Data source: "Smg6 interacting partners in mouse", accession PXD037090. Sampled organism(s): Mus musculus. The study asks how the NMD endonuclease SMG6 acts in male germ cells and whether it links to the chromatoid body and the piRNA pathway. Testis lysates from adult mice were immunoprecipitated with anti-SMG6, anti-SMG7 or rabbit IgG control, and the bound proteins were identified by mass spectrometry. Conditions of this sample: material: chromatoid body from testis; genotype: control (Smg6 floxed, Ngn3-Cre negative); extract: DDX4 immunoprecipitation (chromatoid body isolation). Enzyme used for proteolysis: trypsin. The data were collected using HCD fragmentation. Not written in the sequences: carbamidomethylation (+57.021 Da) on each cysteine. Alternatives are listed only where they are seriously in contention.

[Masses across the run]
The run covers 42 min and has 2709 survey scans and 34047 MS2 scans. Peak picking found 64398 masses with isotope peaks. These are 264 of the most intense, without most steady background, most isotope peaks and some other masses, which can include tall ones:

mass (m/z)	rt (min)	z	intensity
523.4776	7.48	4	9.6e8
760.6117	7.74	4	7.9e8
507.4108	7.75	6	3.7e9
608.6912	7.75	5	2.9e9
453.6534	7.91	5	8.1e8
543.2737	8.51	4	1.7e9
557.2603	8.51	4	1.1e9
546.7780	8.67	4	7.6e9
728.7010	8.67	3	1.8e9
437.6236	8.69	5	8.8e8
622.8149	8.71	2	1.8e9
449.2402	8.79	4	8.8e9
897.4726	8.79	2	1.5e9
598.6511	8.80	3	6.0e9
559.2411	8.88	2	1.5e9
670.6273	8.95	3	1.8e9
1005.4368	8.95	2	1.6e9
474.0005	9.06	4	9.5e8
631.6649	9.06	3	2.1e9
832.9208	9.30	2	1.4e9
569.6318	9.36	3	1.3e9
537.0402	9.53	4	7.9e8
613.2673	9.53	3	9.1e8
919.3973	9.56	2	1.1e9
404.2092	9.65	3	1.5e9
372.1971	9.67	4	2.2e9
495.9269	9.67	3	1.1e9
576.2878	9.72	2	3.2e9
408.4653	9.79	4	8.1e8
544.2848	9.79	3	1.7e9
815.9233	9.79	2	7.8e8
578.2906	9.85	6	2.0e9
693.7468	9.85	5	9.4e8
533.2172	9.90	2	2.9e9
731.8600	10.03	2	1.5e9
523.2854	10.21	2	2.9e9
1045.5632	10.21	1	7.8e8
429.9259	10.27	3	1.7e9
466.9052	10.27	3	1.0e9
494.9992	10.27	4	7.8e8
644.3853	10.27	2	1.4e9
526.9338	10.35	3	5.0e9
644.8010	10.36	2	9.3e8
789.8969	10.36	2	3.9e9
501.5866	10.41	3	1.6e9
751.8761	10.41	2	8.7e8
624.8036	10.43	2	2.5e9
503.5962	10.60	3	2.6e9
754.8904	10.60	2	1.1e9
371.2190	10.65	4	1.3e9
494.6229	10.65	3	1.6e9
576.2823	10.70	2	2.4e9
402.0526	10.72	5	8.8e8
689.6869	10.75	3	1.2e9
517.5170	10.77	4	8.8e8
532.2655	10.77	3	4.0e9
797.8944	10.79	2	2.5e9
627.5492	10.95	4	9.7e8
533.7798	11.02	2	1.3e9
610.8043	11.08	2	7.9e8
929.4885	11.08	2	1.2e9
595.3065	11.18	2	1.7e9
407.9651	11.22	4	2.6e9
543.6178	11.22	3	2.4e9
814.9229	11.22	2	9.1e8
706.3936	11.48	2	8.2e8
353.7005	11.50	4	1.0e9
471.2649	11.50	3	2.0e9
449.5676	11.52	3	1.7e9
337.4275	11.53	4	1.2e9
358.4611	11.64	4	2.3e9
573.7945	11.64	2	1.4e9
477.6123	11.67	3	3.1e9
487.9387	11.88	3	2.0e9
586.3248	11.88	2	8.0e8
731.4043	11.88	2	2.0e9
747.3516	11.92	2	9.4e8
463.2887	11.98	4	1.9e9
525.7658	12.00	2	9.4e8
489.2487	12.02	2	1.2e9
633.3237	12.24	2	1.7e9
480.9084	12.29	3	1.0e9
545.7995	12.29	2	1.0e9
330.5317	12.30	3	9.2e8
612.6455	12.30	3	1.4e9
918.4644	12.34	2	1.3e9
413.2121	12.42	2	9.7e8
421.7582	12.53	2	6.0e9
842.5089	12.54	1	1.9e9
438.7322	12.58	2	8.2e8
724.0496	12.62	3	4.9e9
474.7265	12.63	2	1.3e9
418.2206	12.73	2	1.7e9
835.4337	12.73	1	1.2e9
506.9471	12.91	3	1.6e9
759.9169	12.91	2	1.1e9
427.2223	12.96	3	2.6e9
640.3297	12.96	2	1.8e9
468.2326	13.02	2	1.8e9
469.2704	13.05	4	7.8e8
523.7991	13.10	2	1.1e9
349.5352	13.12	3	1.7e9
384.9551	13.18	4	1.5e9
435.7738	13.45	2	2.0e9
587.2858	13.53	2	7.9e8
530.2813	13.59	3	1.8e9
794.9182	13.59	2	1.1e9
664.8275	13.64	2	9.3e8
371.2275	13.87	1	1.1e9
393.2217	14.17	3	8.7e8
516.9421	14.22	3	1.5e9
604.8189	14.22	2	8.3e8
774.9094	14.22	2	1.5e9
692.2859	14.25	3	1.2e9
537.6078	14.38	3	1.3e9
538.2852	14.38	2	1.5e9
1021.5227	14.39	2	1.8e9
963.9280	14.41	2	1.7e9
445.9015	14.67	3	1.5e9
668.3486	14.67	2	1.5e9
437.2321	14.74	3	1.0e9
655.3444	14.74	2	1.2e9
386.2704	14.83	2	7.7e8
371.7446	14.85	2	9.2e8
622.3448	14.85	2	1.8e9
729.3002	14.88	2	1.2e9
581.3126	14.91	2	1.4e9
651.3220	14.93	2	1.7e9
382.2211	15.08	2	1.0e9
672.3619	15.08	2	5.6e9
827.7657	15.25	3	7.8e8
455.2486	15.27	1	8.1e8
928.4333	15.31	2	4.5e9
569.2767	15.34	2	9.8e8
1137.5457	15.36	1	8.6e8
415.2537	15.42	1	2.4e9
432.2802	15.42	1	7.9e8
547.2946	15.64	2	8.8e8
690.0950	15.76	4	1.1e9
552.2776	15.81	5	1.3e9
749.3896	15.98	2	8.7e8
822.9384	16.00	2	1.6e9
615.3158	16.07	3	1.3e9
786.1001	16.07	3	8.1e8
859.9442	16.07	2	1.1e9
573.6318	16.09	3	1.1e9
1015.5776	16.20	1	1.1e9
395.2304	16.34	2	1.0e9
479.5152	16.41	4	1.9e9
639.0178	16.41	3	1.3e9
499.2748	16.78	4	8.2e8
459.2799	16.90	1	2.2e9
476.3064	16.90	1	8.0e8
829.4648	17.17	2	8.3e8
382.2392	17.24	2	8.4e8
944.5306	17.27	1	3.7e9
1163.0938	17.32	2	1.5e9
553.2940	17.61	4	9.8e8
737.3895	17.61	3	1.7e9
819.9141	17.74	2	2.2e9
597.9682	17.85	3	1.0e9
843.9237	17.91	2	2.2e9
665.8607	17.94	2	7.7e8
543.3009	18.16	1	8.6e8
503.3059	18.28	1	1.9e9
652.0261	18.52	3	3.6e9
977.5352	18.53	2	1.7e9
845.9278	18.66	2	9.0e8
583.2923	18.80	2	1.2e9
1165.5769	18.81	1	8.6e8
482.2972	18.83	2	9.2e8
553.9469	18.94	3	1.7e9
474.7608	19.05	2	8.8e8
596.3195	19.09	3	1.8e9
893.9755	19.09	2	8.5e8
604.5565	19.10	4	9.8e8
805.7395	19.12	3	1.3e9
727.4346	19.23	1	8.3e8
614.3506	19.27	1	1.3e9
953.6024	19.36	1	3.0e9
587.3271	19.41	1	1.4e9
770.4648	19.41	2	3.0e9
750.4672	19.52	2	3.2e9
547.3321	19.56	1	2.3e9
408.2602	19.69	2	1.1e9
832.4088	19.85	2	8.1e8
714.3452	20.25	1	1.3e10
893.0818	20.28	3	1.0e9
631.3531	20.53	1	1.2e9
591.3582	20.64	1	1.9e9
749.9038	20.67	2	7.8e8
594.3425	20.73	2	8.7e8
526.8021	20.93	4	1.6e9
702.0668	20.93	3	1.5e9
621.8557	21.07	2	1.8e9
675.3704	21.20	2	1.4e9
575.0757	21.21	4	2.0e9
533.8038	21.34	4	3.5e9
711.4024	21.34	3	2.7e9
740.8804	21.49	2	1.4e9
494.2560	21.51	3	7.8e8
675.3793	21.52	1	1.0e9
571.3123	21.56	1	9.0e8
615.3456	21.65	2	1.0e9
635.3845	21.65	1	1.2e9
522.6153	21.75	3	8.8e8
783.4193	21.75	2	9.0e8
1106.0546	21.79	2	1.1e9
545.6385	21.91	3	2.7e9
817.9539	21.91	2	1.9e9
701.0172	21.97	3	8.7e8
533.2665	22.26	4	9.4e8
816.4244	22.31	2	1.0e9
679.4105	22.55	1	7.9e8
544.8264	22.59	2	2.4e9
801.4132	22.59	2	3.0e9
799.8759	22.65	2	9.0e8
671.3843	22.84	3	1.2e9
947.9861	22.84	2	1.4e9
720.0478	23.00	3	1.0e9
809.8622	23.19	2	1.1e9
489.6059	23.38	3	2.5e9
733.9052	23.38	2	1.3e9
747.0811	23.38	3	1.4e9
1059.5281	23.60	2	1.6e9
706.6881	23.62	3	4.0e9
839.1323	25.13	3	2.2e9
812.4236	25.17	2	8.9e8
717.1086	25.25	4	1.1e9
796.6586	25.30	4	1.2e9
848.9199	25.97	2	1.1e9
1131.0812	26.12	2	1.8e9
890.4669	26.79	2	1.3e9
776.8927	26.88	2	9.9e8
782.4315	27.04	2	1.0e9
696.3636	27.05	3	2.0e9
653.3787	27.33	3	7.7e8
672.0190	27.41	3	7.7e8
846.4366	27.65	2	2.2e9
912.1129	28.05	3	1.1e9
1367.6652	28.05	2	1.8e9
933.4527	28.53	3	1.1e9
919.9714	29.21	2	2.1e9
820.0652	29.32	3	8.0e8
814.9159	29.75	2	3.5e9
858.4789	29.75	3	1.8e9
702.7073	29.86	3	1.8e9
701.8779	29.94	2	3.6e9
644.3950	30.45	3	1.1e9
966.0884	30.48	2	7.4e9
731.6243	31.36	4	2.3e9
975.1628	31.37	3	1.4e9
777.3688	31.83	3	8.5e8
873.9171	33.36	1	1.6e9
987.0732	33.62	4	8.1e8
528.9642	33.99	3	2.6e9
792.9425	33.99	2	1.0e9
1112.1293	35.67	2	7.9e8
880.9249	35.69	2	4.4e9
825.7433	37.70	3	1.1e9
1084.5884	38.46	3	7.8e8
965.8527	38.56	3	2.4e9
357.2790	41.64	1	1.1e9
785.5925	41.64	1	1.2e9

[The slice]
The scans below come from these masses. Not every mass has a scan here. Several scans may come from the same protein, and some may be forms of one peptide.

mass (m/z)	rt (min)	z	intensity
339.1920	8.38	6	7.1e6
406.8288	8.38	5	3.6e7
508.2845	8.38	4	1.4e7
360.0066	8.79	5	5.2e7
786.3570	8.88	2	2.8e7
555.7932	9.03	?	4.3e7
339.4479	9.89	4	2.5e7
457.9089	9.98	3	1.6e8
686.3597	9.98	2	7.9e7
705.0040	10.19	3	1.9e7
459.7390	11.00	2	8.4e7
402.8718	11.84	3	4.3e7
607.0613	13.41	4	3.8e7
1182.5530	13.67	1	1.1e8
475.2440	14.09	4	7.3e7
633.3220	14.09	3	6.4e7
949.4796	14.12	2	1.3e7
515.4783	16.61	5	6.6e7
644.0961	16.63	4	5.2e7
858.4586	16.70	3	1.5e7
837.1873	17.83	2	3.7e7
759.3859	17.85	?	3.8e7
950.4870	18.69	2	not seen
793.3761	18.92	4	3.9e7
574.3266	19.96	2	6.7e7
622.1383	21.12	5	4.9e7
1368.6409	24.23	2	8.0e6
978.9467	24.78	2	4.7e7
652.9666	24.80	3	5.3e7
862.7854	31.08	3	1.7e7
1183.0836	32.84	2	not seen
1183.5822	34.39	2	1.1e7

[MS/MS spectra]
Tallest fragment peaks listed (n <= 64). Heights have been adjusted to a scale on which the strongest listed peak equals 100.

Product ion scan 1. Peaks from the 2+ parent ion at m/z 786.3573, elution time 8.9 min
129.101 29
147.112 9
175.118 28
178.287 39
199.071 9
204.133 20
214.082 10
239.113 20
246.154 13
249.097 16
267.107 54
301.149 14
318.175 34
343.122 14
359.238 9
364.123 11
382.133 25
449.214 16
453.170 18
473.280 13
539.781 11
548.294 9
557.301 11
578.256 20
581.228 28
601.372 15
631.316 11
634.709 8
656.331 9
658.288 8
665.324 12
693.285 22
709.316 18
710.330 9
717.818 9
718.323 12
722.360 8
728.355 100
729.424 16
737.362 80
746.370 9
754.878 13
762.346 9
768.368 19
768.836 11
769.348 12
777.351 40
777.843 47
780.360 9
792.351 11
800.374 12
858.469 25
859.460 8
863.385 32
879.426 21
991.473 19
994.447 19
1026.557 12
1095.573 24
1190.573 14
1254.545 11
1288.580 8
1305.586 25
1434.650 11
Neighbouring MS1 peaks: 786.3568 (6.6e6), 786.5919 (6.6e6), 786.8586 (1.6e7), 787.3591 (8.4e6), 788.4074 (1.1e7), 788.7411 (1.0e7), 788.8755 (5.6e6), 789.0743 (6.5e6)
Peaks accounted for: 147.11 is y1+ | 204.13 is y2+ | 318.18 is y3+ | 449.21 is y4+ | 578.26 is y5+ | 693.29 is y6+ | 792.35 is y7+ | 863.39 is y8+ | 991.47 is y9+ | 1190.57 is y11+ | 1305.59 is y12+ | 1434.65 is y13+ | 717.82 is y13++ | 267.11 is b2+ | 382.13 is b3+ | 453.17 is b4+ | 581.23 is b5+ | 709.32 is b6+ | 780.36 is b7+ | 879.43 is b8+ | 994.45 is b9+ | 1254.55 is b11+ | 129.10 is y1-H2O+ | 301.15 is y3-NH3+ | 1288.58 is y12-NH3+ | 249.10 is b2-H2O+ | 364.12 is b3-H2O+ | 762.35 is b7-H2O+ | 239.11 is a2+ | 777.35 is prec-H2O++ | 777.84 is prec-NH3++ | 718.32 is y13++ iso1
Ranking:
1. HEDAQKAVDEMNGK, very high

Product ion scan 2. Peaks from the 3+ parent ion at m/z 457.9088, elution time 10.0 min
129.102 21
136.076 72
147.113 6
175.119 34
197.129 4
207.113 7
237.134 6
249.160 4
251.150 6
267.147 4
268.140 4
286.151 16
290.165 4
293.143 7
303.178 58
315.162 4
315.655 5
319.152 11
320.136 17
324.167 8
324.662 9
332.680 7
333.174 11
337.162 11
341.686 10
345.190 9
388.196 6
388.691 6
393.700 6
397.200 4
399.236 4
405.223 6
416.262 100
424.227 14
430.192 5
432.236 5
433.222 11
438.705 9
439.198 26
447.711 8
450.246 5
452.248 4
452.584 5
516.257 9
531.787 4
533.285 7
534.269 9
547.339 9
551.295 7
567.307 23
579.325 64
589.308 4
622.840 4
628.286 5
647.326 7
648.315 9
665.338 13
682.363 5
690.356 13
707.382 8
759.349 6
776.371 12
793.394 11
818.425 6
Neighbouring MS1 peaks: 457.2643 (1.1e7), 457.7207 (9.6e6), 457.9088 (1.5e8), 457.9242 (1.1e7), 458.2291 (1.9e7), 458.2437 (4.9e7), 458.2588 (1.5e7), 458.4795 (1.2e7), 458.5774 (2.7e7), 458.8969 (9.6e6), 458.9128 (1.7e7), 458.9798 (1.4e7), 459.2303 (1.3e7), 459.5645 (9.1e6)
Peaks accounted for: 175.12 is y1+ | 303.18 is y2+ | 416.26 is y3+ | 579.33 is y4+ | 290.17 is y4++ | 707.38 is y5+ | 337.16 is b3+ | 450.25 is b4+ | 551.30 is b5+ | 665.34 is b6+ | 333.17 is b6++ | 793.39 is b7+ | 397.20 is b7++ | 286.15 is y2-NH3+ | 399.24 is y3-NH3+ | 690.36 is y5-NH3+ | 319.15 is b3-H2O+ | 320.14 is b3-NH3+ | 432.24 is b4-H2O+ | 433.22 is b4-NH3+ | 533.29 is b5-H2O+ | 534.27 is b5-NH3+ | 267.15 is b5-H2O++ | 647.33 is b6-H2O+ | 648.32 is b6-NH3+ | 324.17 is b6-H2O++ | 324.66 is b6-NH3++ | 776.37 is b7-NH3+ | 388.20 is b7-H2O++ | 388.69 is b7-NH3++ | 251.15 is int. HL | 136.08 is immonium Y
Ranking:
1. QAHLTNQYIQR, very high

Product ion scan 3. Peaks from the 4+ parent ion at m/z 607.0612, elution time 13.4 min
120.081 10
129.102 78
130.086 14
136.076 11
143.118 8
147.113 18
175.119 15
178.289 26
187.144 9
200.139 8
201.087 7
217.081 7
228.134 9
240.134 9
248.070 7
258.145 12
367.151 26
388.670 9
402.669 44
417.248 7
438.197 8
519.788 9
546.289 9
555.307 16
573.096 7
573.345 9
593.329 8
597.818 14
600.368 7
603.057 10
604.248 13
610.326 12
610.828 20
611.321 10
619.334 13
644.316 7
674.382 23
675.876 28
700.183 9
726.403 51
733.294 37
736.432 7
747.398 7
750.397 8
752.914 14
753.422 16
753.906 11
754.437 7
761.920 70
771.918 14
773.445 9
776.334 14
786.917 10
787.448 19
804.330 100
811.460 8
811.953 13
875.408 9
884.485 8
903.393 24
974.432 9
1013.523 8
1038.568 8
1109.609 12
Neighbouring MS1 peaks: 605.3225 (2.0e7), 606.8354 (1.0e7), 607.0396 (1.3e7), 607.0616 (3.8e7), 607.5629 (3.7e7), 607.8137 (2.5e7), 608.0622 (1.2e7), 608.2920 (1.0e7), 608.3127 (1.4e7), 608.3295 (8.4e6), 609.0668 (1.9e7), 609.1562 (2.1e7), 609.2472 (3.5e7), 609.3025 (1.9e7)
Peaks accounted for: 147.11 is y1+ | 417.25 is y4+ | 546.29 is y5+ | 674.38 is y6+ | 773.45 is y7+ | 1038.57 is y9+ | 519.79 is y9++ | 1109.61 is y10+ | 555.31 is y10++ | 619.33 is y11++ | 675.88 is y12++ | 726.40 is y13++ | 761.92 is y14++ | 811.46 is y15++ | 248.07 is b2+ | 604.25 is b5+ | 733.29 is b6+ | 367.15 is b6++ | 804.33 is b7+ | 402.67 is b7++ | 903.39 is b8+ | 974.43 is b9+ | 129.10 is y1-H2O+ | 130.09 is y1-NH3+ | 258.15 is y2-NH3+ | 884.49 is y8-NH3+ | 610.33 is y11-H2O++ | 610.83 is y11-NH3++ | 752.91 is y14-H2O++ | 776.33 is a7+ | 875.41 is a8+ | 200.14 is int. QV-CO | 201.09 is int. AE | 228.13 is int. QV | 753.42 is y14-H2O++ iso1
Ranking:
1. CSRAEEAVATLQAHQVKEAAQK, very high

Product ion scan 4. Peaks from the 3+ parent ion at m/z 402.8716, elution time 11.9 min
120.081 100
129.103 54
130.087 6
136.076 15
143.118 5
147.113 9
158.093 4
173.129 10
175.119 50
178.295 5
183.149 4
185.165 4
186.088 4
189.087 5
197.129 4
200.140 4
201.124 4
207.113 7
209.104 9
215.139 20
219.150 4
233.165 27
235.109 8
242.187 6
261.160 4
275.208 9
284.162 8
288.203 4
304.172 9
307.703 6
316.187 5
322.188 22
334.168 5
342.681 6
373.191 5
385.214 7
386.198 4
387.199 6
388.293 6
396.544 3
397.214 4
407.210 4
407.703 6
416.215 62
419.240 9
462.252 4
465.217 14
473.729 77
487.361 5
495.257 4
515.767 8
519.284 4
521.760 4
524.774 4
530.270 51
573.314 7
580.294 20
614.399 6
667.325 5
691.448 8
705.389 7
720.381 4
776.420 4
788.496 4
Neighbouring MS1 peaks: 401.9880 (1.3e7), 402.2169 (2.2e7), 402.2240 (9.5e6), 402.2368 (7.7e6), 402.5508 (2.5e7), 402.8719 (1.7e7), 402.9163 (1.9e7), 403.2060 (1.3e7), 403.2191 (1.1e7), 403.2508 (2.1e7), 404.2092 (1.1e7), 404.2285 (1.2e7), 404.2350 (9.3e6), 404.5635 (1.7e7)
Peaks accounted for: 175.12 is y1+ | 342.68 is y5++ | 416.22 is y6++ | 473.73 is y7++ | 530.27 is y8++ | 261.16 is b2+ | 158.09 is y1-NH3+ | 580.29 is y4-NH3+ | 667.33 is y5-NH3+ | 334.17 is y5-NH3++ | 407.21 is y6-H2O++ | 407.70 is y6-NH3++ | 465.22 is y7-NH3++ | 521.76 is y8-NH3++ | 233.17 is a2+ | 207.11 is int. FS-CO | 235.11 is int. FS | 120.08 is immonium F
Ranking:
1. FLDFSHRER, high

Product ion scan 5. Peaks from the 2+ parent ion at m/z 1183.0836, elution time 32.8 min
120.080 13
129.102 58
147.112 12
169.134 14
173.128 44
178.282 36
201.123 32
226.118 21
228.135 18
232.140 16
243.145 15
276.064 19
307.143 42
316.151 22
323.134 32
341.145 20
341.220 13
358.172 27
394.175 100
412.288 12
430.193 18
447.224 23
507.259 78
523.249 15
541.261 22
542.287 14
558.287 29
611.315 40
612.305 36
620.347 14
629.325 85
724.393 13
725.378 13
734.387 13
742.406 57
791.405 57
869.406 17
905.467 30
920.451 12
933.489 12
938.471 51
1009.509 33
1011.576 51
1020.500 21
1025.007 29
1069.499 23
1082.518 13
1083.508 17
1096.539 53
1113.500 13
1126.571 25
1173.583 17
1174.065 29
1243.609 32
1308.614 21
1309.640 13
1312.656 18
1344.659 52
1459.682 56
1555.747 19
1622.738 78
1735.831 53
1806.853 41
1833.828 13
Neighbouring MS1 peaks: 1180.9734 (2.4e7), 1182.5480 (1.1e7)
Peaks accounted for: 147.11 is y1+ | 307.14 is y2+ | 394.18 is y3+ | 507.26 is y4+ | 620.35 is y5+ | 734.39 is y6+ | 791.41 is y7+ | 938.47 is y8+ | 1009.51 is y9+ | 1096.54 is y10+ | 1243.61 is y11+ | 1344.66 is y12+ | 1459.68 is y13+ | 1622.74 is y14+ | 1735.83 is y15+ | 1806.85 is y16+ | 1025.01 is y18++ | 1082.52 is y19++ | 201.12 is b2+ | 316.15 is b3+ | 430.19 is b4+ | 558.29 is b5+ | 629.33 is b6+ | 742.41 is b7+ | 905.47 is b8+ | 1020.50 is b9+ | 129.10 is y1-H2O+ | 541.26 is b5-NH3+ | 611.32 is b6-H2O+ | 724.39 is b7-H2O+ | 725.38 is b7-NH3+ | 1555.75 is b14-H2O+ | 173.13 is a2+ | 1173.58 is prec-H2O++ | 1174.07 is prec-NH3++ | 228.14 is int. NI | 243.15 is int. NK | 341.22 is int. NIL | 358.17 is int. DNK | 120.08 is immonium F
Ranking:
1. SIDNKALYDTFSAFGNILSCK isolated at M+1, very high

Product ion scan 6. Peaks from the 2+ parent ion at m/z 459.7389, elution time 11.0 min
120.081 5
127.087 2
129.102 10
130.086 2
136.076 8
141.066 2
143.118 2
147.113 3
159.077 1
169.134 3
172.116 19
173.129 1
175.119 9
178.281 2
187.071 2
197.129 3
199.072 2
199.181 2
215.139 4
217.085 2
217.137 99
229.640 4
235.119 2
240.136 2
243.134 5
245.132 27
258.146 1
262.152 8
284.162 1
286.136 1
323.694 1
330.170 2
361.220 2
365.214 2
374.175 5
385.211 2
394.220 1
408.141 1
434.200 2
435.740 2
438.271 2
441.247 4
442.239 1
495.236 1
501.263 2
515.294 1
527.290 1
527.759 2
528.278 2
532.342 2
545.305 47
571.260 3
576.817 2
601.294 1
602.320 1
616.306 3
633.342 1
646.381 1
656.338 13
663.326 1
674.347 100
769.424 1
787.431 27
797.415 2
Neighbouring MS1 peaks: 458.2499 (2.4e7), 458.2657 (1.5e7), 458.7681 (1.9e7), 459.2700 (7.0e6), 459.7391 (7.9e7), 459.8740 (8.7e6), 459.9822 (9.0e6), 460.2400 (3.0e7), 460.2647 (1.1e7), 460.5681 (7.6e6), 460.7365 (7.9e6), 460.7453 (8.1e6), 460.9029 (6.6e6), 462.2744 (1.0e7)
Peaks accounted for: 175.12 is y1+ | 262.15 is y2+ | 361.22 is y3+ | 229.64 is y4++ | 545.31 is y5+ | 674.35 is y6+ | 787.43 is y7+ | 394.22 is y7++ | 245.13 is b2+ | 374.18 is b3+ | 441.25 is y4-NH3+ | 527.29 is y5-H2O+ | 528.28 is y5-NH3+ | 656.34 is y6-H2O+ | 769.42 is y7-H2O+ | 385.21 is y7-H2O++ | 217.14 is a2+ | 169.13 is int. PV-CO | 197.13 is int. PV | 215.14 is int. LE-CO | 243.13 is int. LE | 284.16 is int. SPV
Ranking:
1. MLESPVSR, very high

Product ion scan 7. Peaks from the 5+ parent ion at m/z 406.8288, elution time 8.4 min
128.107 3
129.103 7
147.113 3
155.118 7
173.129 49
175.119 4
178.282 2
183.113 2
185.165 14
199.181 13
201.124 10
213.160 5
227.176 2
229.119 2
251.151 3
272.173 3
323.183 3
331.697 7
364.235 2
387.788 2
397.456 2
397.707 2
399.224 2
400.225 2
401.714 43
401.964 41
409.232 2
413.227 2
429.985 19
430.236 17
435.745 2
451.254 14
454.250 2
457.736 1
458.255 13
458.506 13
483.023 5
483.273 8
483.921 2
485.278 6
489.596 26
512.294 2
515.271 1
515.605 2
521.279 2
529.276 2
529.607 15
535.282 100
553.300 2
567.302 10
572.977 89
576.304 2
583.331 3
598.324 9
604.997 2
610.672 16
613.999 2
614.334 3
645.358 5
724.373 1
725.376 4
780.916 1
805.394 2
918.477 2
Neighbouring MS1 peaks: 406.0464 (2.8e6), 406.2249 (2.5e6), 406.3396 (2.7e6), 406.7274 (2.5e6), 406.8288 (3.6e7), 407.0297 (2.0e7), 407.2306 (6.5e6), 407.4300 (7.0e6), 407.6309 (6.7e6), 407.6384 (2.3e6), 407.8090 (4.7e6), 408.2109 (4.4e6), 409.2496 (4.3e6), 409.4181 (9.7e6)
Peaks accounted for: 175.12 is y1+ | 272.17 is y2+ | 409.23 is y3+ | 331.70 is y5++ | 400.23 is y6++ | 435.75 is y7++ | 485.28 is y8++ | 598.32 is y10++ | 399.22 is y10+++ | 451.25 is y11+++ | 489.60 is y12+++ | 535.28 is y13+++ | 572.98 is y14+++ | 610.67 is y15+++ | 201.12 is b2+ | 645.36 is y5-NH3+ | 323.18 is y5-NH3++ | 725.38 is y12-NH3++ | 183.11 is b2-H2O+ | 458.26 is b8-NH3++ | 173.13 is a2+ | 185.17 is int. VI-CO | 199.18 is int. IL-CO | 213.16 is int. VI | 227.18 is int. IL | 229.12 is int. EV | 251.15 is int. LH | 364.24 is int. ILH
Ranking:
1. TVILHDRPEVAHPRHPR, very high

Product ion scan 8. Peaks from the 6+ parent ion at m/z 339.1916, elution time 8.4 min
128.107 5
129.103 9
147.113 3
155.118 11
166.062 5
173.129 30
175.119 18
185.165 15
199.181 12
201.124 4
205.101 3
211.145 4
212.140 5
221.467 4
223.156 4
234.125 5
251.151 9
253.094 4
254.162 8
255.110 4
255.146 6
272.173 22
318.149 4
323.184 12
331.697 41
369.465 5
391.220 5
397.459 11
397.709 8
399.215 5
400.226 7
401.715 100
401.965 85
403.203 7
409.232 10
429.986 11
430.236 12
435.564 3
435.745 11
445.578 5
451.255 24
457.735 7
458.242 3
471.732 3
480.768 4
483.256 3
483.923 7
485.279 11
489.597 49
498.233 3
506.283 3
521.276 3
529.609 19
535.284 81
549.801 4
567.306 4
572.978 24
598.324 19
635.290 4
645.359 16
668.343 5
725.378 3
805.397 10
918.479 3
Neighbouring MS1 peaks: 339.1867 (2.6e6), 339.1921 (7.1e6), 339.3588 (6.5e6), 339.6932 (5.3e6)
Same neutral mass as scan 7, at another charge and at about the same time. Shared peaks include that scan's y6++, y7++, y8++, y10++, y11+++, y12+++, y13+++ and y14+++.
Peaks accounted for: 175.12 is y1+ | 272.17 is y2+ | 409.23 is y3+ | 331.70 is y5++ | 221.47 is y5+++ | 400.23 is y6++ | 435.75 is y7++ | 485.28 is y8++ | 549.80 is y9++ | 598.32 is y10++ | 451.26 is y11+++ | 489.60 is y12+++ | 535.28 is y13+++ | 572.98 is y14+++ | 201.12 is b2+ | 254.16 is y2-H2O+ | 255.15 is y2-NH3+ | 391.22 is y3-H2O+ | 645.36 is y5-NH3+ | 323.18 is y5-NH3++ | 725.38 is y12-NH3++ | 173.13 is a2+ | 223.16 is int. LH-CO | 251.15 is int. LH | 253.09 is int. HD | 498.23 is int. DRPE
Ranking:
1. TVILHDRPEVAHPRHPR, very high

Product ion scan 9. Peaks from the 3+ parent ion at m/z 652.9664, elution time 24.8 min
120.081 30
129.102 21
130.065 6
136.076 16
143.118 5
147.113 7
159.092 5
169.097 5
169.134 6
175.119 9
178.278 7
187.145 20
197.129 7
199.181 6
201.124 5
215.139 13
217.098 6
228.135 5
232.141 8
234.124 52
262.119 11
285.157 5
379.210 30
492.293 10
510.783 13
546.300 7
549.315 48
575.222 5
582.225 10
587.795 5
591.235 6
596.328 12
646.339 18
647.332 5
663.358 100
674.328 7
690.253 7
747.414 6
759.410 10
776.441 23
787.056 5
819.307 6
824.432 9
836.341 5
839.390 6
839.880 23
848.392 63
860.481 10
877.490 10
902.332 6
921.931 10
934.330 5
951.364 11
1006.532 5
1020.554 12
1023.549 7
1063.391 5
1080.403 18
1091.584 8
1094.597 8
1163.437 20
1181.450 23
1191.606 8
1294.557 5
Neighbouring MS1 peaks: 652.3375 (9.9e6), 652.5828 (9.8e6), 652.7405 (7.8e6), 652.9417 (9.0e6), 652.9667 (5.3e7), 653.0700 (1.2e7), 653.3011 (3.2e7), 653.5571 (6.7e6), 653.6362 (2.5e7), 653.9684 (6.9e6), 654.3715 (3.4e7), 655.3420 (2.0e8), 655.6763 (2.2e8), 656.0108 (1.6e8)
Peaks accounted for: 175.12 is y1+ | 232.14 is y2+ | 379.21 is y3+ | 492.29 is y4+ | 549.32 is y5+ | 663.36 is y6+ | 776.44 is y7+ | 877.49 is y8+ | 1006.53 is y9+ | 848.39 is y15++ | 921.93 is y16++ | 262.12 is b2+ | 836.34 is b7+ | 951.36 is b8+ | 1080.40 is b9+ | 1181.45 is b10+ | 591.24 is b10++ | 759.41 is y7-NH3+ | 839.39 is y15-H2O++ | 839.88 is y15-NH3++ | 819.31 is b7-NH3+ | 934.33 is b8-NH3+ | 1163.44 is b10-H2O+ | 582.23 is b10-H2O++ | 234.12 is a2+ | 187.15 is int. TL-CO | 197.13 is int. TL-H2O | 215.14 is int. TL | 228.14 is int. LN | 285.16 is int. LNG | 120.08 is immonium F
Ranking:
1. NFGDRMDDETLNGLFGR, very high

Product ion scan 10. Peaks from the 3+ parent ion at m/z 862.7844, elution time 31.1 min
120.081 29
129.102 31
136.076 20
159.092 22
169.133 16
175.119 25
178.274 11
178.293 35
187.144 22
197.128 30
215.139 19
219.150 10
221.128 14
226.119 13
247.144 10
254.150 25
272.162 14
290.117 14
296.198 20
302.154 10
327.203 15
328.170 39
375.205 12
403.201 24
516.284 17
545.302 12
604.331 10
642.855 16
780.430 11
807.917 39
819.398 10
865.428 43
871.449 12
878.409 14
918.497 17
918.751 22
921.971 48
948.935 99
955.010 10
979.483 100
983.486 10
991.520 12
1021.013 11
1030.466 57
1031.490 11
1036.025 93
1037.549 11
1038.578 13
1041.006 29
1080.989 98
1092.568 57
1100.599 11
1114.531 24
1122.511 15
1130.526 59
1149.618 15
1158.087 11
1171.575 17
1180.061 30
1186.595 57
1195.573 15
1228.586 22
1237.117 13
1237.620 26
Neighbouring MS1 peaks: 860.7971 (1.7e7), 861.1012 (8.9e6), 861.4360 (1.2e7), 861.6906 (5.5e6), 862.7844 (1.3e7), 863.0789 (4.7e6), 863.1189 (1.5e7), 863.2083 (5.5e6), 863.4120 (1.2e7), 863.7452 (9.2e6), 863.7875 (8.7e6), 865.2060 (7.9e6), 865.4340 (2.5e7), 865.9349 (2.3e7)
Peaks accounted for: 175.12 is y1+ | 545.30 is y5+ | 642.86 is y11++ | 807.92 is y14++ | 865.43 is y15++ | 921.97 is y16++ | 979.48 is y17++ | 1036.03 is y18++ | 1092.57 is y19++ | 1158.09 is y20++ | 1186.60 is y21++ | 1237.12 is y22++ | 215.14 is b2+ | 272.16 is b3+ | 403.20 is b4+ | 516.28 is b5+ | 221.13 is y4-NH3++ | 197.13 is b2-H2O+ | 254.15 is b3-H2O+ | 187.14 is a2+ | 375.21 is a4+ | 290.12 is int. TGM | 302.15 is int. GML | 1237.62 is y22++ iso1
Ranking:
1. ITGMLLDIDNSEPLRMLESPVSR, very high

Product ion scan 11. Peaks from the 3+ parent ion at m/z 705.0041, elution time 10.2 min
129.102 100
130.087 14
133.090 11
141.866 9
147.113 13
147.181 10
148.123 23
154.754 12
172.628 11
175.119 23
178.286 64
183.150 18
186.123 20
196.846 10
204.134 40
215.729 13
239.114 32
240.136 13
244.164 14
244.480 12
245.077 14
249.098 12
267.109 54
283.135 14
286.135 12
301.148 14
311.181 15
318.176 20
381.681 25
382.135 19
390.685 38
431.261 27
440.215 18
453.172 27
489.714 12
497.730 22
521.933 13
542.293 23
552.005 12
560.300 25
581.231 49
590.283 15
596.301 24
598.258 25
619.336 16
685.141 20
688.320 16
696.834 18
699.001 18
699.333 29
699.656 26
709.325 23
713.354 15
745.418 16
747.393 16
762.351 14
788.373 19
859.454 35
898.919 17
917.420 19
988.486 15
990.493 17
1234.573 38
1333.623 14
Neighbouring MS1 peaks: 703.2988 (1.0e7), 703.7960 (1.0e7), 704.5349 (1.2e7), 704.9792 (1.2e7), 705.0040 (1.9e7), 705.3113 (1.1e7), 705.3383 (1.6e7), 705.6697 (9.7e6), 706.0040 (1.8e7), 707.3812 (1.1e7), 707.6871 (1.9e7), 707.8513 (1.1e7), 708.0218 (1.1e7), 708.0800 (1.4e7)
Relative to scan 1, the neutral mass is about 541.29 Da heavier. Shared peaks include scan 1's b2+, b3+, b4+, b5+, b6+, y1+, y2+ and y3+. Shifted by that mass: scan 1's y4+ to 990.49 (y9+ here), y6+ to 1234.57 (y11+ here), y7+ to 1333.62 (y12+ here).
Peaks accounted for: 147.11 is y1+ | 204.13 is y2+ | 318.18 is y3+ | 431.26 is y4+ | 560.30 is y5+ | 745.42 is y7+ | 859.45 is y8+ | 990.49 is y9+ | 1234.57 is y11+ | 1333.62 is y12+ | 988.49 is y18++ | 267.11 is b2+ | 382.14 is b3+ | 453.17 is b4+ | 581.23 is b5+ | 709.33 is b6+ | 390.69 is b7++ | 440.22 is b8++ | 497.73 is b9++ | 129.10 is y1-H2O+ | 130.09 is y1-NH3+ | 186.12 is y2-H2O+ | 301.15 is y3-NH3+ | 542.29 is y5-H2O+ | 249.10 is b2-H2O+ | 762.35 is b7-H2O+ | 381.68 is b7-H2O++ | 239.11 is a2+ | 699.00 is prec-H2O+++ | 699.33 is prec-NH3+++ | 245.08 is int. ED
Ranking:
1. HEDAQKAVDEMNGKELNGK, very high

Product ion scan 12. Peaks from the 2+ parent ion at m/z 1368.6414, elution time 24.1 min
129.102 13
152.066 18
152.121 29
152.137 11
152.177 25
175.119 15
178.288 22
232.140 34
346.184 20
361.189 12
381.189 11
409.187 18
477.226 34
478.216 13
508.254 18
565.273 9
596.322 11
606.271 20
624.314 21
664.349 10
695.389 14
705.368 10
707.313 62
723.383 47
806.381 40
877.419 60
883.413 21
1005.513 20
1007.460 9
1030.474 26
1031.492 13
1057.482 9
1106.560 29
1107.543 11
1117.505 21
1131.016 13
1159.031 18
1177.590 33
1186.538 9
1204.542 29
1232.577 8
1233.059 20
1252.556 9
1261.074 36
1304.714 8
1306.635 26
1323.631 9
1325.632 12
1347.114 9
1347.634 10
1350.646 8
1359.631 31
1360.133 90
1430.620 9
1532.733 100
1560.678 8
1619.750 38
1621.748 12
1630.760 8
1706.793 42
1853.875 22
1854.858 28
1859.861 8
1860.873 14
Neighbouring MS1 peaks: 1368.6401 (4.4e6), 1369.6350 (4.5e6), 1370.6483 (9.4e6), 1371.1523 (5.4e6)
Peaks accounted for: 175.12 is y1+ | 232.14 is y2+ | 346.18 is y3+ | 477.23 is y4+ | 606.27 is y5+ | 707.31 is y6+ | 806.38 is y7+ | 877.42 is y8+ | 1005.51 is y9+ | 1106.56 is y10+ | 1177.59 is y11+ | 1306.64 is y12+ | 1532.73 is y14+ | 1706.79 is y16+ | 1853.88 is y17+ | 1007.46 is y18++ | 1159.03 is y21++ | 1232.58 is y22++ | 1261.07 is y23++ | 624.31 is b6+ | 723.38 is b7+ | 883.41 is b8+ | 1030.47 is b9+ | 1117.51 is b10+ | 1204.54 is b11+ | 1859.86 is b17+ | 1252.56 is y23-NH3++ | 705.37 is b7-H2O+ | 1186.54 is b11-H2O+ | 596.32 is a6+ | 695.39 is a7+ | 1359.63 is prec-H2O++ | 1360.13 is prec-NH3++ | 409.19 is int. GFGF | 1860.87 is b17+ iso1
Ranking:
1. SKGFGFVCFSSPEEATKAVTEMNGR, very high

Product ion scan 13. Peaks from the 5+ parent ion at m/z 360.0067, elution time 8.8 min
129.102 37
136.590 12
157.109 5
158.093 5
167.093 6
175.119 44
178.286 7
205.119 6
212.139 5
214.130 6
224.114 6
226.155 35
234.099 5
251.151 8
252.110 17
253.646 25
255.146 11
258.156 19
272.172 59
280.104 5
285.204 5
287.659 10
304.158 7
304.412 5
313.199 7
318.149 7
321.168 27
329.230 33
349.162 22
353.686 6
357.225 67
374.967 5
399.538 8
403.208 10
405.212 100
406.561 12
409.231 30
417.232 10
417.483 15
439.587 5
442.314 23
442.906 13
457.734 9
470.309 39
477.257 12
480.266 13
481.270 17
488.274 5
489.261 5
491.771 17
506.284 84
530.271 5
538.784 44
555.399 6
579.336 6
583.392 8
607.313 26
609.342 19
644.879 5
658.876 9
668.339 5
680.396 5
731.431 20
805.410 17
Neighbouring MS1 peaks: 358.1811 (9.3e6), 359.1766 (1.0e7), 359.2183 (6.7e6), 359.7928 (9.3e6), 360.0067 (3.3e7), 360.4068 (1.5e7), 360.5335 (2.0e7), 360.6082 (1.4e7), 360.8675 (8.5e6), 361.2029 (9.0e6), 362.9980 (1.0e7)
Peaks accounted for: 175.12 is y1+ | 272.17 is y2+ | 136.59 is y2++ | 409.23 is y3+ | 205.12 is y3++ | 480.27 is y4+ | 579.34 is y5+ | 481.27 is y8++ | 538.78 is y9++ | 607.31 is y10++ | 405.21 is y10+++ | 442.91 is y11+++ | 258.16 is b2+ | 357.23 is b3+ | 470.31 is b4+ | 583.39 is b5+ | 609.34 is b10++ | 406.56 is b10+++ | 658.88 is b11++ | 439.59 is b11+++ | 157.11 is y1-H2O+ | 158.09 is y1-NH3+ | 255.15 is y2-NH3+ | 530.27 is y9-NH3++ | 329.23 is a3+ | 442.31 is a4+ | 555.40 is a5+ | 251.15 is int. LH
Ranking:
1. RTVILHDRPEVAHPR, very high

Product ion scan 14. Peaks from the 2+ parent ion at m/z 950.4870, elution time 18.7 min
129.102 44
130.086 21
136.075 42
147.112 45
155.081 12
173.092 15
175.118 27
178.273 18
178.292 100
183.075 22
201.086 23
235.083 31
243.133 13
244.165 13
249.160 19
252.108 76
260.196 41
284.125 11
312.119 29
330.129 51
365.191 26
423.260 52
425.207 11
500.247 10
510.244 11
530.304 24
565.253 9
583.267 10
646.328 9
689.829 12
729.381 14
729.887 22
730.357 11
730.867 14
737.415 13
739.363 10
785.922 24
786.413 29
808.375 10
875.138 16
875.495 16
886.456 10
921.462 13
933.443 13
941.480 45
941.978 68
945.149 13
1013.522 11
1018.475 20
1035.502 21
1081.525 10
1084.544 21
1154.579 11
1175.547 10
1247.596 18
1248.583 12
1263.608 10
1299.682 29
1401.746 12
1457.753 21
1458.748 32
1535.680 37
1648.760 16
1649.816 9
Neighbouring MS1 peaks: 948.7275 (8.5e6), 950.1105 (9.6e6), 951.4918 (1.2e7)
Peaks accounted for: 147.11 is y1+ | 260.20 is y2+ | 423.26 is y3+ | 737.42 is y6+ | 1013.52 is y8+ | 1299.68 is y11+ | 1457.75 is y13+ | 729.38 is y13++ | 785.92 is y14++ | 201.09 is b2+ | 330.13 is b3+ | 689.83 is b13++ | 739.36 is b14++ | 129.10 is y1-H2O+ | 130.09 is y1-NH3+ | 183.08 is b2-H2O+ | 312.12 is b3-H2O+ | 425.21 is b4-H2O+ | 583.27 is b6-H2O+ | 730.36 is b14-H2O++ | 173.09 is a2+ | 941.48 is prec-H2O++ | 941.98 is prec-NH3++ | 243.13 is int. EL | 136.08 is immonium Y | 729.89 is y13++ iso1 | 1458.75 is y13+ iso1
Ranking:
1. EAELGTGTKEFTNVYIK, very high

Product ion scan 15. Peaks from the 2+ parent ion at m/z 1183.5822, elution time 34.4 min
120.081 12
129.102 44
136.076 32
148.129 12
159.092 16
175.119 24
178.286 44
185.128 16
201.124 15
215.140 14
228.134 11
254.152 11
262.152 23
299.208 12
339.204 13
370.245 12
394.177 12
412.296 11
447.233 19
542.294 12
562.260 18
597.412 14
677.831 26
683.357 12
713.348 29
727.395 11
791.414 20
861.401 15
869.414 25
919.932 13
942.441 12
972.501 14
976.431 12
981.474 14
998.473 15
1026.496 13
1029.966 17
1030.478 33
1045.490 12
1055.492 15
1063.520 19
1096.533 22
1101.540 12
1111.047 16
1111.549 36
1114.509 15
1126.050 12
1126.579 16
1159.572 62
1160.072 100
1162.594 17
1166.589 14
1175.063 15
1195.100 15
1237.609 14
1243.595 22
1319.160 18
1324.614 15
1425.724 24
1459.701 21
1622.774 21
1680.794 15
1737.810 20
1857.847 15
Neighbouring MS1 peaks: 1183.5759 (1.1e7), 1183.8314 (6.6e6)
Peaks accounted for: 394.18 is y3+ | 791.41 is y7+ | 1096.53 is y10+ | 1243.60 is y11+ | 1459.70 is y13+ | 1622.77 is y14+ | 201.12 is b2+ | 129.10 is y1-H2O+ | 120.08 is immonium F | 136.08 is immonium Y
Ranking:
1. SIDNKALYDTFSAFGNILSCK isolated at M+2, very low
2. KAVAEVEEMCNILSMEGVTVR isolated at M+1, very low
Different peptides fit this precursor.

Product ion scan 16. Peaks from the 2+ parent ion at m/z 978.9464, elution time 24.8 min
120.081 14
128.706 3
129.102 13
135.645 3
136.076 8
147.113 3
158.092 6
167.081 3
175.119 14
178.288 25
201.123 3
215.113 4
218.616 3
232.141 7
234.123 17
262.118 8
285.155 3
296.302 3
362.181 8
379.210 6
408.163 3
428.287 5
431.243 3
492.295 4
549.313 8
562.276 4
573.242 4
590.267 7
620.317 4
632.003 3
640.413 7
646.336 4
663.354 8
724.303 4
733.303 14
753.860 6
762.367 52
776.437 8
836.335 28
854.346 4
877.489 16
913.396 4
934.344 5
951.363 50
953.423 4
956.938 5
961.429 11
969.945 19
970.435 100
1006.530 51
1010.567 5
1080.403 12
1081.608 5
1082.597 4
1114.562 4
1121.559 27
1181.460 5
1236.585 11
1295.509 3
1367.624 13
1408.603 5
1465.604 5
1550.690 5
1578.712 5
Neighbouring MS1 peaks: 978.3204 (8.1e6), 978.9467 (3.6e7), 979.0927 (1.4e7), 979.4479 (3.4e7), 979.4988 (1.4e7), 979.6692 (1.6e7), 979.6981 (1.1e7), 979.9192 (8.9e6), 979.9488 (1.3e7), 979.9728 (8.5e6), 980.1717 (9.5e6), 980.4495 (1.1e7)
Same neutral mass as scan 9, at another charge and at about the same time. Recurring here: scan 9's y2+, y3+, y4+, y5+, y6+, y7+, y8+ and y9+.
Peaks accounted for: 175.12 is y1+ | 232.14 is y2+ | 379.21 is y3+ | 492.30 is y4+ | 549.31 is y5+ | 663.35 is y6+ | 776.44 is y7+ | 877.49 is y8+ | 1006.53 is y9+ | 1121.56 is y10+ | 1236.59 is y11+ | 1367.62 is y12+ | 762.37 is y13++ | 262.12 is b2+ | 590.27 is b5+ | 836.34 is b7+ | 951.36 is b8+ | 1080.40 is b9+ | 1181.46 is b10+ | 1465.60 is b13+ | 733.30 is b13++ | 158.09 is y1-NH3+ | 215.11 is y2-NH3+ | 362.18 is y3-NH3+ | 646.34 is y6-NH3+ | 753.86 is y13-NH3++ | 573.24 is b5-NH3+ | 934.34 is b8-NH3+ | 724.30 is b13-H2O++ | 234.12 is a2+ | 562.28 is a5+ | 969.95 is prec-H2O++ | 970.44 is prec-NH3++ | 285.16 is int. LNG | 120.08 is immonium F
Ranking:
1. NFGDRMDDETLNGLFGR, very high

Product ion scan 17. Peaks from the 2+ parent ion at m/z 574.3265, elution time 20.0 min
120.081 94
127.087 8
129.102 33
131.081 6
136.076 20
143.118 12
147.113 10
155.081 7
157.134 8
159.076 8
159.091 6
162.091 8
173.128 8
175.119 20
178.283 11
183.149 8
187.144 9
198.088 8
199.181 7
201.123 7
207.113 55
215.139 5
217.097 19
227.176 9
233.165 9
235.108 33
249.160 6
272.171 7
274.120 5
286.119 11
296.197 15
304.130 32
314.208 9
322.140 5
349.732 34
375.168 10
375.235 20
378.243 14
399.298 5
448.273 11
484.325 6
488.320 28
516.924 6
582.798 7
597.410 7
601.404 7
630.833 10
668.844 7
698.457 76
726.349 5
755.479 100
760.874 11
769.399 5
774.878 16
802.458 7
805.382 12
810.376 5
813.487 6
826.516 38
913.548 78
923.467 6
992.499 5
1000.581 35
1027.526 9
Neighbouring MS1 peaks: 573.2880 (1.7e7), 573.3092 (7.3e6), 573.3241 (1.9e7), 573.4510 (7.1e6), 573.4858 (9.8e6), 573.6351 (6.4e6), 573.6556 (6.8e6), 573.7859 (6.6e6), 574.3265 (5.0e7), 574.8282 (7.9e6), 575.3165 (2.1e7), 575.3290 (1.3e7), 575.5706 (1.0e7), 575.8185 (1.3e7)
Peaks accounted for: 175.12 is y1+ | 375.24 is y3+ | 488.32 is y4+ | 601.40 is y5+ | 698.46 is y6+ | 349.73 is y6++ | 755.48 is y7+ | 378.24 is y7++ | 826.52 is y8+ | 913.55 is y9+ | 1000.58 is y10+ | 235.11 is b2+ | 322.14 is b3+ | 448.27 is y9-H2O++ | 217.10 is b2-H2O+ | 304.13 is b3-H2O+ | 375.17 is b4-H2O+ | 207.11 is a2+ | 127.09 is int. GP-CO | 131.08 is int. SA-CO | 155.08 is int. GP | 159.08 is int. SA | 173.13 is int. LS-CO | 199.18 is int. IL-CO | 201.12 is int. LS | 227.18 is int. IL | 296.20 is int. ILS-H2O | 314.21 is int. ILS | 120.08 is immonium F
Ranking:
1. FSSAGPILSIR, very high

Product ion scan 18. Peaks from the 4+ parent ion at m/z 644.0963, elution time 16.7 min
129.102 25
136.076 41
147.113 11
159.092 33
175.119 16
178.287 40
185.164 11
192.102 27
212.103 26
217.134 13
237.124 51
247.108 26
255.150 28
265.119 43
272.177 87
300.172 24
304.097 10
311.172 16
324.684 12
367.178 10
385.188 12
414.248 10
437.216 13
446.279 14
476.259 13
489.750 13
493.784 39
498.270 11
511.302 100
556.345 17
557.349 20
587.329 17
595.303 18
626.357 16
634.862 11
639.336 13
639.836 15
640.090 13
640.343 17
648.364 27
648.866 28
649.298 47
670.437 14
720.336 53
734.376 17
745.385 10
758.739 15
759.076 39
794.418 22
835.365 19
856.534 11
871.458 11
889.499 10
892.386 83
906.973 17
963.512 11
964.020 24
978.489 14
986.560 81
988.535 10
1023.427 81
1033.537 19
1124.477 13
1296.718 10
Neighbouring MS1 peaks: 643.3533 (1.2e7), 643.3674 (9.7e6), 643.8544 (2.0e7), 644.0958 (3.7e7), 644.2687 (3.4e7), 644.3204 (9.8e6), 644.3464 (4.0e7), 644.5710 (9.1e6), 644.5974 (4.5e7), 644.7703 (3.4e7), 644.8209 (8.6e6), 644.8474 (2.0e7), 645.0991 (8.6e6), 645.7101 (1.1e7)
Peaks accounted for: 175.12 is y1+ | 272.18 is y2+ | 414.25 is y4+ | 511.30 is y5+ | 648.36 is y6+ | 324.68 is y6++ | 889.50 is y9+ | 986.56 is y10+ | 493.78 is y10++ | 1296.72 is y13+ | 648.87 is y13++ | 758.74 is y22+++ | 300.17 is b2+ | 1033.54 is b9+ | 639.34 is b11++ | 794.42 is b14++ | 871.46 is b16++ | 906.97 is b17++ | 963.51 is b18++ | 255.15 is y2-NH3+ | 640.34 is y13-NH3++ | 639.84 is prec-NH3++++ | 311.17 is int. PNV | 159.09 is immonium W | 640.09 is prec-NH3++++ iso1 | 759.08 is y22+++ iso1 | 964.02 is b18++ iso1
Ranking:
1. WIAQGSRPHPFPNVPGAIHPAAPR, very high

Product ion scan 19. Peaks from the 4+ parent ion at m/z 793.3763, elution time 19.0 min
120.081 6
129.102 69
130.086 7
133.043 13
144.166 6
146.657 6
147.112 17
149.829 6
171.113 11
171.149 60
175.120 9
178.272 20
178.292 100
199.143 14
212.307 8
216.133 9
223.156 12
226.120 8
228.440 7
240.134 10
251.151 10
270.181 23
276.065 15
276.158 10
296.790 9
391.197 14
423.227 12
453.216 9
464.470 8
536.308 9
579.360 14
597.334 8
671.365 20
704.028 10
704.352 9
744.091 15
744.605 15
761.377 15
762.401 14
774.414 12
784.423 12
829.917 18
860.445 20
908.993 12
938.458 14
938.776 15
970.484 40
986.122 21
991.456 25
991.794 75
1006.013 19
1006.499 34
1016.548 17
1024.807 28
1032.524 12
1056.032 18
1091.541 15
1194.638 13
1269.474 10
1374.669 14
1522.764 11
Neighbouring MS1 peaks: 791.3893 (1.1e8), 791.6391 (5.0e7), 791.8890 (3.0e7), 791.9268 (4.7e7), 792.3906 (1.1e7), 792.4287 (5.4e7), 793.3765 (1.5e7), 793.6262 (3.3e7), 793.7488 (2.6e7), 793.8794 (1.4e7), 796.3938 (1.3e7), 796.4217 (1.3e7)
Peaks accounted for: 147.11 is y1+ | 276.16 is y2+ | 1016.55 is y9+ | 1374.67 is y12+ | 761.38 is y13++ | 829.92 is y14++ | 1091.54 is y19++ | 991.46 is y26+++ | 199.14 is b2+ | 129.10 is y1-H2O+ | 130.09 is y1-NH3+ | 171.15 is a2+ | 120.08 is immonium F | 133.04 is immonium C(cam) | 991.79 is y26+++ iso1
Ranking:
1. VVCDENGSKGYGFVHFETQEAAERAIEK, high

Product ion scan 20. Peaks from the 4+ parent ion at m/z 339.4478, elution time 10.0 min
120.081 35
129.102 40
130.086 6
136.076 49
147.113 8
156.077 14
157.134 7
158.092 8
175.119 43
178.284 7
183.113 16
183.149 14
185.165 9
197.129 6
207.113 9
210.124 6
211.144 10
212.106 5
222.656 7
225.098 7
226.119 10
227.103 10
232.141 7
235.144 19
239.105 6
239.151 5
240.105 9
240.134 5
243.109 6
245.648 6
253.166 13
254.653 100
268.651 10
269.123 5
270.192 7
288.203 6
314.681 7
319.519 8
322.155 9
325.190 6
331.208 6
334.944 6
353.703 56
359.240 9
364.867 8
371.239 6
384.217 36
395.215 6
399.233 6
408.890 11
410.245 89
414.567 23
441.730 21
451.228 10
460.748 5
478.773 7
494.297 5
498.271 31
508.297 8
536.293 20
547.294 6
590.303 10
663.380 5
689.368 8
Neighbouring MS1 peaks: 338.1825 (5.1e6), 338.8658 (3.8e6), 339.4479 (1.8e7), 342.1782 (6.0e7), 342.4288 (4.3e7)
Peaks accounted for: 175.12 is y1+ | 451.23 is y3+ | 226.12 is y3++ | 353.70 is y5++ | 410.25 is y6++ | 478.77 is y7++ | 319.52 is y7+++ | 414.57 is y9+++ | 270.19 is b2+ | 399.23 is b3+ | 536.29 is b4+ | 268.65 is b4++ | 325.19 is b5++ | 158.09 is y1-NH3+ | 590.30 is y4-NH3+ | 689.37 is y5-NH3+ | 253.17 is b2-NH3+ | 371.24 is a3+ | 508.30 is a4+ | 334.94 is prec-H2O++++ | 120.08 is immonium F
Ranking:
1. LREHLVRFER, very high

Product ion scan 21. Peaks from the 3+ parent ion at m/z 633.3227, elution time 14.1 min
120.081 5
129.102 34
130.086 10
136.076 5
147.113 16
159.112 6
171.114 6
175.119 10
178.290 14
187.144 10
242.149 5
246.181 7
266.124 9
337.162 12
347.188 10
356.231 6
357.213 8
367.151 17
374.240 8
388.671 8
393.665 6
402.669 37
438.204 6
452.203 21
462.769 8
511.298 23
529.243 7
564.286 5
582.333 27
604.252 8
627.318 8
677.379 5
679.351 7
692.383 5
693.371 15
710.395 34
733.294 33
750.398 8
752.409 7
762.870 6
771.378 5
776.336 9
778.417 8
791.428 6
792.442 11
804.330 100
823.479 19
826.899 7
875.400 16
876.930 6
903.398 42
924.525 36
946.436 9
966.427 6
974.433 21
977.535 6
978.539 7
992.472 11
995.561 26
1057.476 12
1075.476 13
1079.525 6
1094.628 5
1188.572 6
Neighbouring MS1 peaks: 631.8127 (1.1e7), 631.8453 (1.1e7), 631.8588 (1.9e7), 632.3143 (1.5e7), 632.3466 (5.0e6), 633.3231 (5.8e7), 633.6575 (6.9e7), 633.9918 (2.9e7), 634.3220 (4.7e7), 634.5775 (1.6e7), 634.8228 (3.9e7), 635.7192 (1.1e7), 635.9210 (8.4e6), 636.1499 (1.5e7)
Relative to scan 3, the neutral mass is about 527.27 Da lighter. Shared peaks include scan 3's b5+, b6+, b6++, b7+, b7++, b8+, b9+ and y1+. Moved by the same mass, divided by the ion's charge: scan 3's y7+ to 246.18 (y2+ here), y9+ to 511.30 (y4+ here), y10+ to 582.33 (y5+ here), y13++ to 462.77 (y8++ here).
Peaks accounted for: 147.11 is y1+ | 246.18 is y2+ | 374.24 is y3+ | 511.30 is y4+ | 582.33 is y5+ | 710.40 is y6+ | 823.48 is y7+ | 924.53 is y8+ | 462.77 is y8++ | 995.56 is y9+ | 1094.63 is y10+ | 604.25 is b5+ | 733.29 is b6+ | 367.15 is b6++ | 804.33 is b7+ | 402.67 is b7++ | 903.40 is b8+ | 452.20 is b8++ | 974.43 is b9+ | 1075.48 is b10+ | 1188.57 is b11+ | 762.87 is b14++ | 826.90 is b15++ | 129.10 is y1-H2O+ | 130.09 is y1-NH3+ | 356.23 is y3-H2O+ | 357.21 is y3-NH3+ | 693.37 is y6-NH3+ | 347.19 is y6-NH3++ | 978.54 is y9-NH3+ | 393.67 is b7-H2O++ | 1057.48 is b10-H2O+ | 529.24 is b10-H2O++ | 776.34 is a7+ | 875.40 is a8+ | 946.44 is a9+ | 627.32 is prec-H2O+++ | 171.11 is int. AV | 242.15 is int. LQ | 266.12 is int. HQ | 337.16 is int. QAH
Ranking:
1. CSRAEEAVATLQAHQVK, very high

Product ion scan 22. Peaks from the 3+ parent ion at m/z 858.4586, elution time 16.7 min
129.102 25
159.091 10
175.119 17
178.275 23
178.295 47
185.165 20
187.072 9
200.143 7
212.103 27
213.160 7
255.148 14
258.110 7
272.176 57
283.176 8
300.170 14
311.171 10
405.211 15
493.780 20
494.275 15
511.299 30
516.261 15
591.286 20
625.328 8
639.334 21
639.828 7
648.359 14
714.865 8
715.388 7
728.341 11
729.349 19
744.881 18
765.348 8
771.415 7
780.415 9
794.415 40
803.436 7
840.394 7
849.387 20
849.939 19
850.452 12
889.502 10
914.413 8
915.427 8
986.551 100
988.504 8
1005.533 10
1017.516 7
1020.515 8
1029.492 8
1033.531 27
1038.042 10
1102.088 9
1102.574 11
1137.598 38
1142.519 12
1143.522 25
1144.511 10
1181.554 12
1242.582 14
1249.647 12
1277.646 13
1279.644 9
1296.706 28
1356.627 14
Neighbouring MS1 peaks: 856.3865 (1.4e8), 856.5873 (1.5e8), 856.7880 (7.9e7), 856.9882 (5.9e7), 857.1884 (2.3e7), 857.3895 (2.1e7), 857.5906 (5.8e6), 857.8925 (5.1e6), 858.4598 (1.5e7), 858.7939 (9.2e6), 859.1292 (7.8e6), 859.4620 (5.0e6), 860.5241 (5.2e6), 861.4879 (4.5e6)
Same neutral mass as scan 18, in a different charge state and at about the same time. Shared peaks include that scan's y1+, y2+, y5+, y6+, y9+, y10+, y10++ and y13+.
Peaks accounted for: 175.12 is y1+ | 272.18 is y2+ | 511.30 is y5+ | 648.36 is y6+ | 889.50 is y9+ | 986.55 is y10+ | 493.78 is y10++ | 1296.71 is y13+ | 1038.04 is y20++ | 1102.09 is y21++ | 1137.60 is y22++ | 300.17 is b2+ | 1033.53 is b9+ | 1277.65 is b11+ | 639.33 is b11++ | 744.88 is b13++ | 794.42 is b14++ | 255.15 is y2-NH3+ | 494.28 is y5-NH3+ | 1005.53 is a9+ | 212.10 is int. PN | 311.17 is int. PNV | 159.09 is immonium W
Ranking:
1. WIAQGSRPHPFPNVPGAIHPAAPR, very high

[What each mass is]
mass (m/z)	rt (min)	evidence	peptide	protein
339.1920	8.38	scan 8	TVILHDRPEVAHPRHPR	Sltm
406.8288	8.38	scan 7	TVILHDRPEVAHPRHPR	Sltm
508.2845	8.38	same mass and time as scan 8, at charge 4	TVILHDRPEVAHPRHPR	Sltm
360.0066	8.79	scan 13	RTVILHDRPEVAHPR	Sltm
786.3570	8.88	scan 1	HEDAQKAVDEMNGK	Pabpc1
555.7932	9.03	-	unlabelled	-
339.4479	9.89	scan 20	LREHLVRFER	Sltm
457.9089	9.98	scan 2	QAHLTNQYIQR	a variant or close relative of Pabpc1
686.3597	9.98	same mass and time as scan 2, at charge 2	QAHLTNQYIQR	a variant or close relative of Pabpc1
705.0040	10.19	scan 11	HEDAQKAVDEMNGKELNGK	Pabpc1
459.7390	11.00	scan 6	MLESPVSR	a variant or close relative of Pabpc1
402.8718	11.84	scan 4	FLDFSHRER	Sltm
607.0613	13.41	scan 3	CSRAEEAVATLQAHQVKEAAQK	a variant or close relative of Pabpc1
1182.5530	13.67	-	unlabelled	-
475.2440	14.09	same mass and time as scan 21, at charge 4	CSRAEEAVATLQAHQVK	a variant or close relative of Pabpc1
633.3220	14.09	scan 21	CSRAEEAVATLQAHQVK	a variant or close relative of Pabpc1
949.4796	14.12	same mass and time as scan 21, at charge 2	CSRAEEAVATLQAHQVK	a variant or close relative of Pabpc1
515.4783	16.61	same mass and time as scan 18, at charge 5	WIAQGSRPHPFPNVPGAIHPAAPR	a variant or close relative of Pabpc1
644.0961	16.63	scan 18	WIAQGSRPHPFPNVPGAIHPAAPR	a variant or close relative of Pabpc1
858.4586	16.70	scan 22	WIAQGSRPHPFPNVPGAIHPAAPR	a variant or close relative of Pabpc1
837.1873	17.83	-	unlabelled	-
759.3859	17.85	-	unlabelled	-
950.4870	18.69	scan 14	EAELGTGTKEFTNVYIK	a variant or close relative of Pabpc1
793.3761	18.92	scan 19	VVCDENGSKGYGFVHFETQEAAERAIEK	Pabpc1
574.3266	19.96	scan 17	FSSAGPILSIR	a variant or close relative of Pabpc1
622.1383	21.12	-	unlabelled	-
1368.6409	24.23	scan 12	SKGFGFVCFSSPEEATKAVTEMNGR	Pabpc1 (or a close relative)
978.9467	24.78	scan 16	NFGDRMDDETLNGLFGR	a variant or close relative of Pabpc1
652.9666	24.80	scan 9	NFGDRMDDETLNGLFGR	a variant or close relative of Pabpc1
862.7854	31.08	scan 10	ITGMLLDIDNSEPLRMLESPVSR	a variant or close relative of Pabpc1
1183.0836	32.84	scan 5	SIDNKALYDTFSAFGNILSCK isolated at M+1	Pabpc1
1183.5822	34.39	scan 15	SIDNKALYDTFSAFGNILSCK isolated at M+2 (only a guess)	Pabpc1, if the peptide is right

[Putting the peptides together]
- Scans 1, 2, 3, 5, 6, 9, 10, 11, 12, 14, 16, 17, 18, 19, 21 and 22: 14 peptides of Polyadenylate-binding protein 1 (Pabpc1, P29341) or of its close relatives. Scan 15 may belong here too.
- Scans 4, 7, 8, 13 and 20: 4 peptides of SAFB-like transcription modulator (Sltm, Q8CH25). These scans cover residues 614-623, 766-774 and 851-868 of its 1031 residues.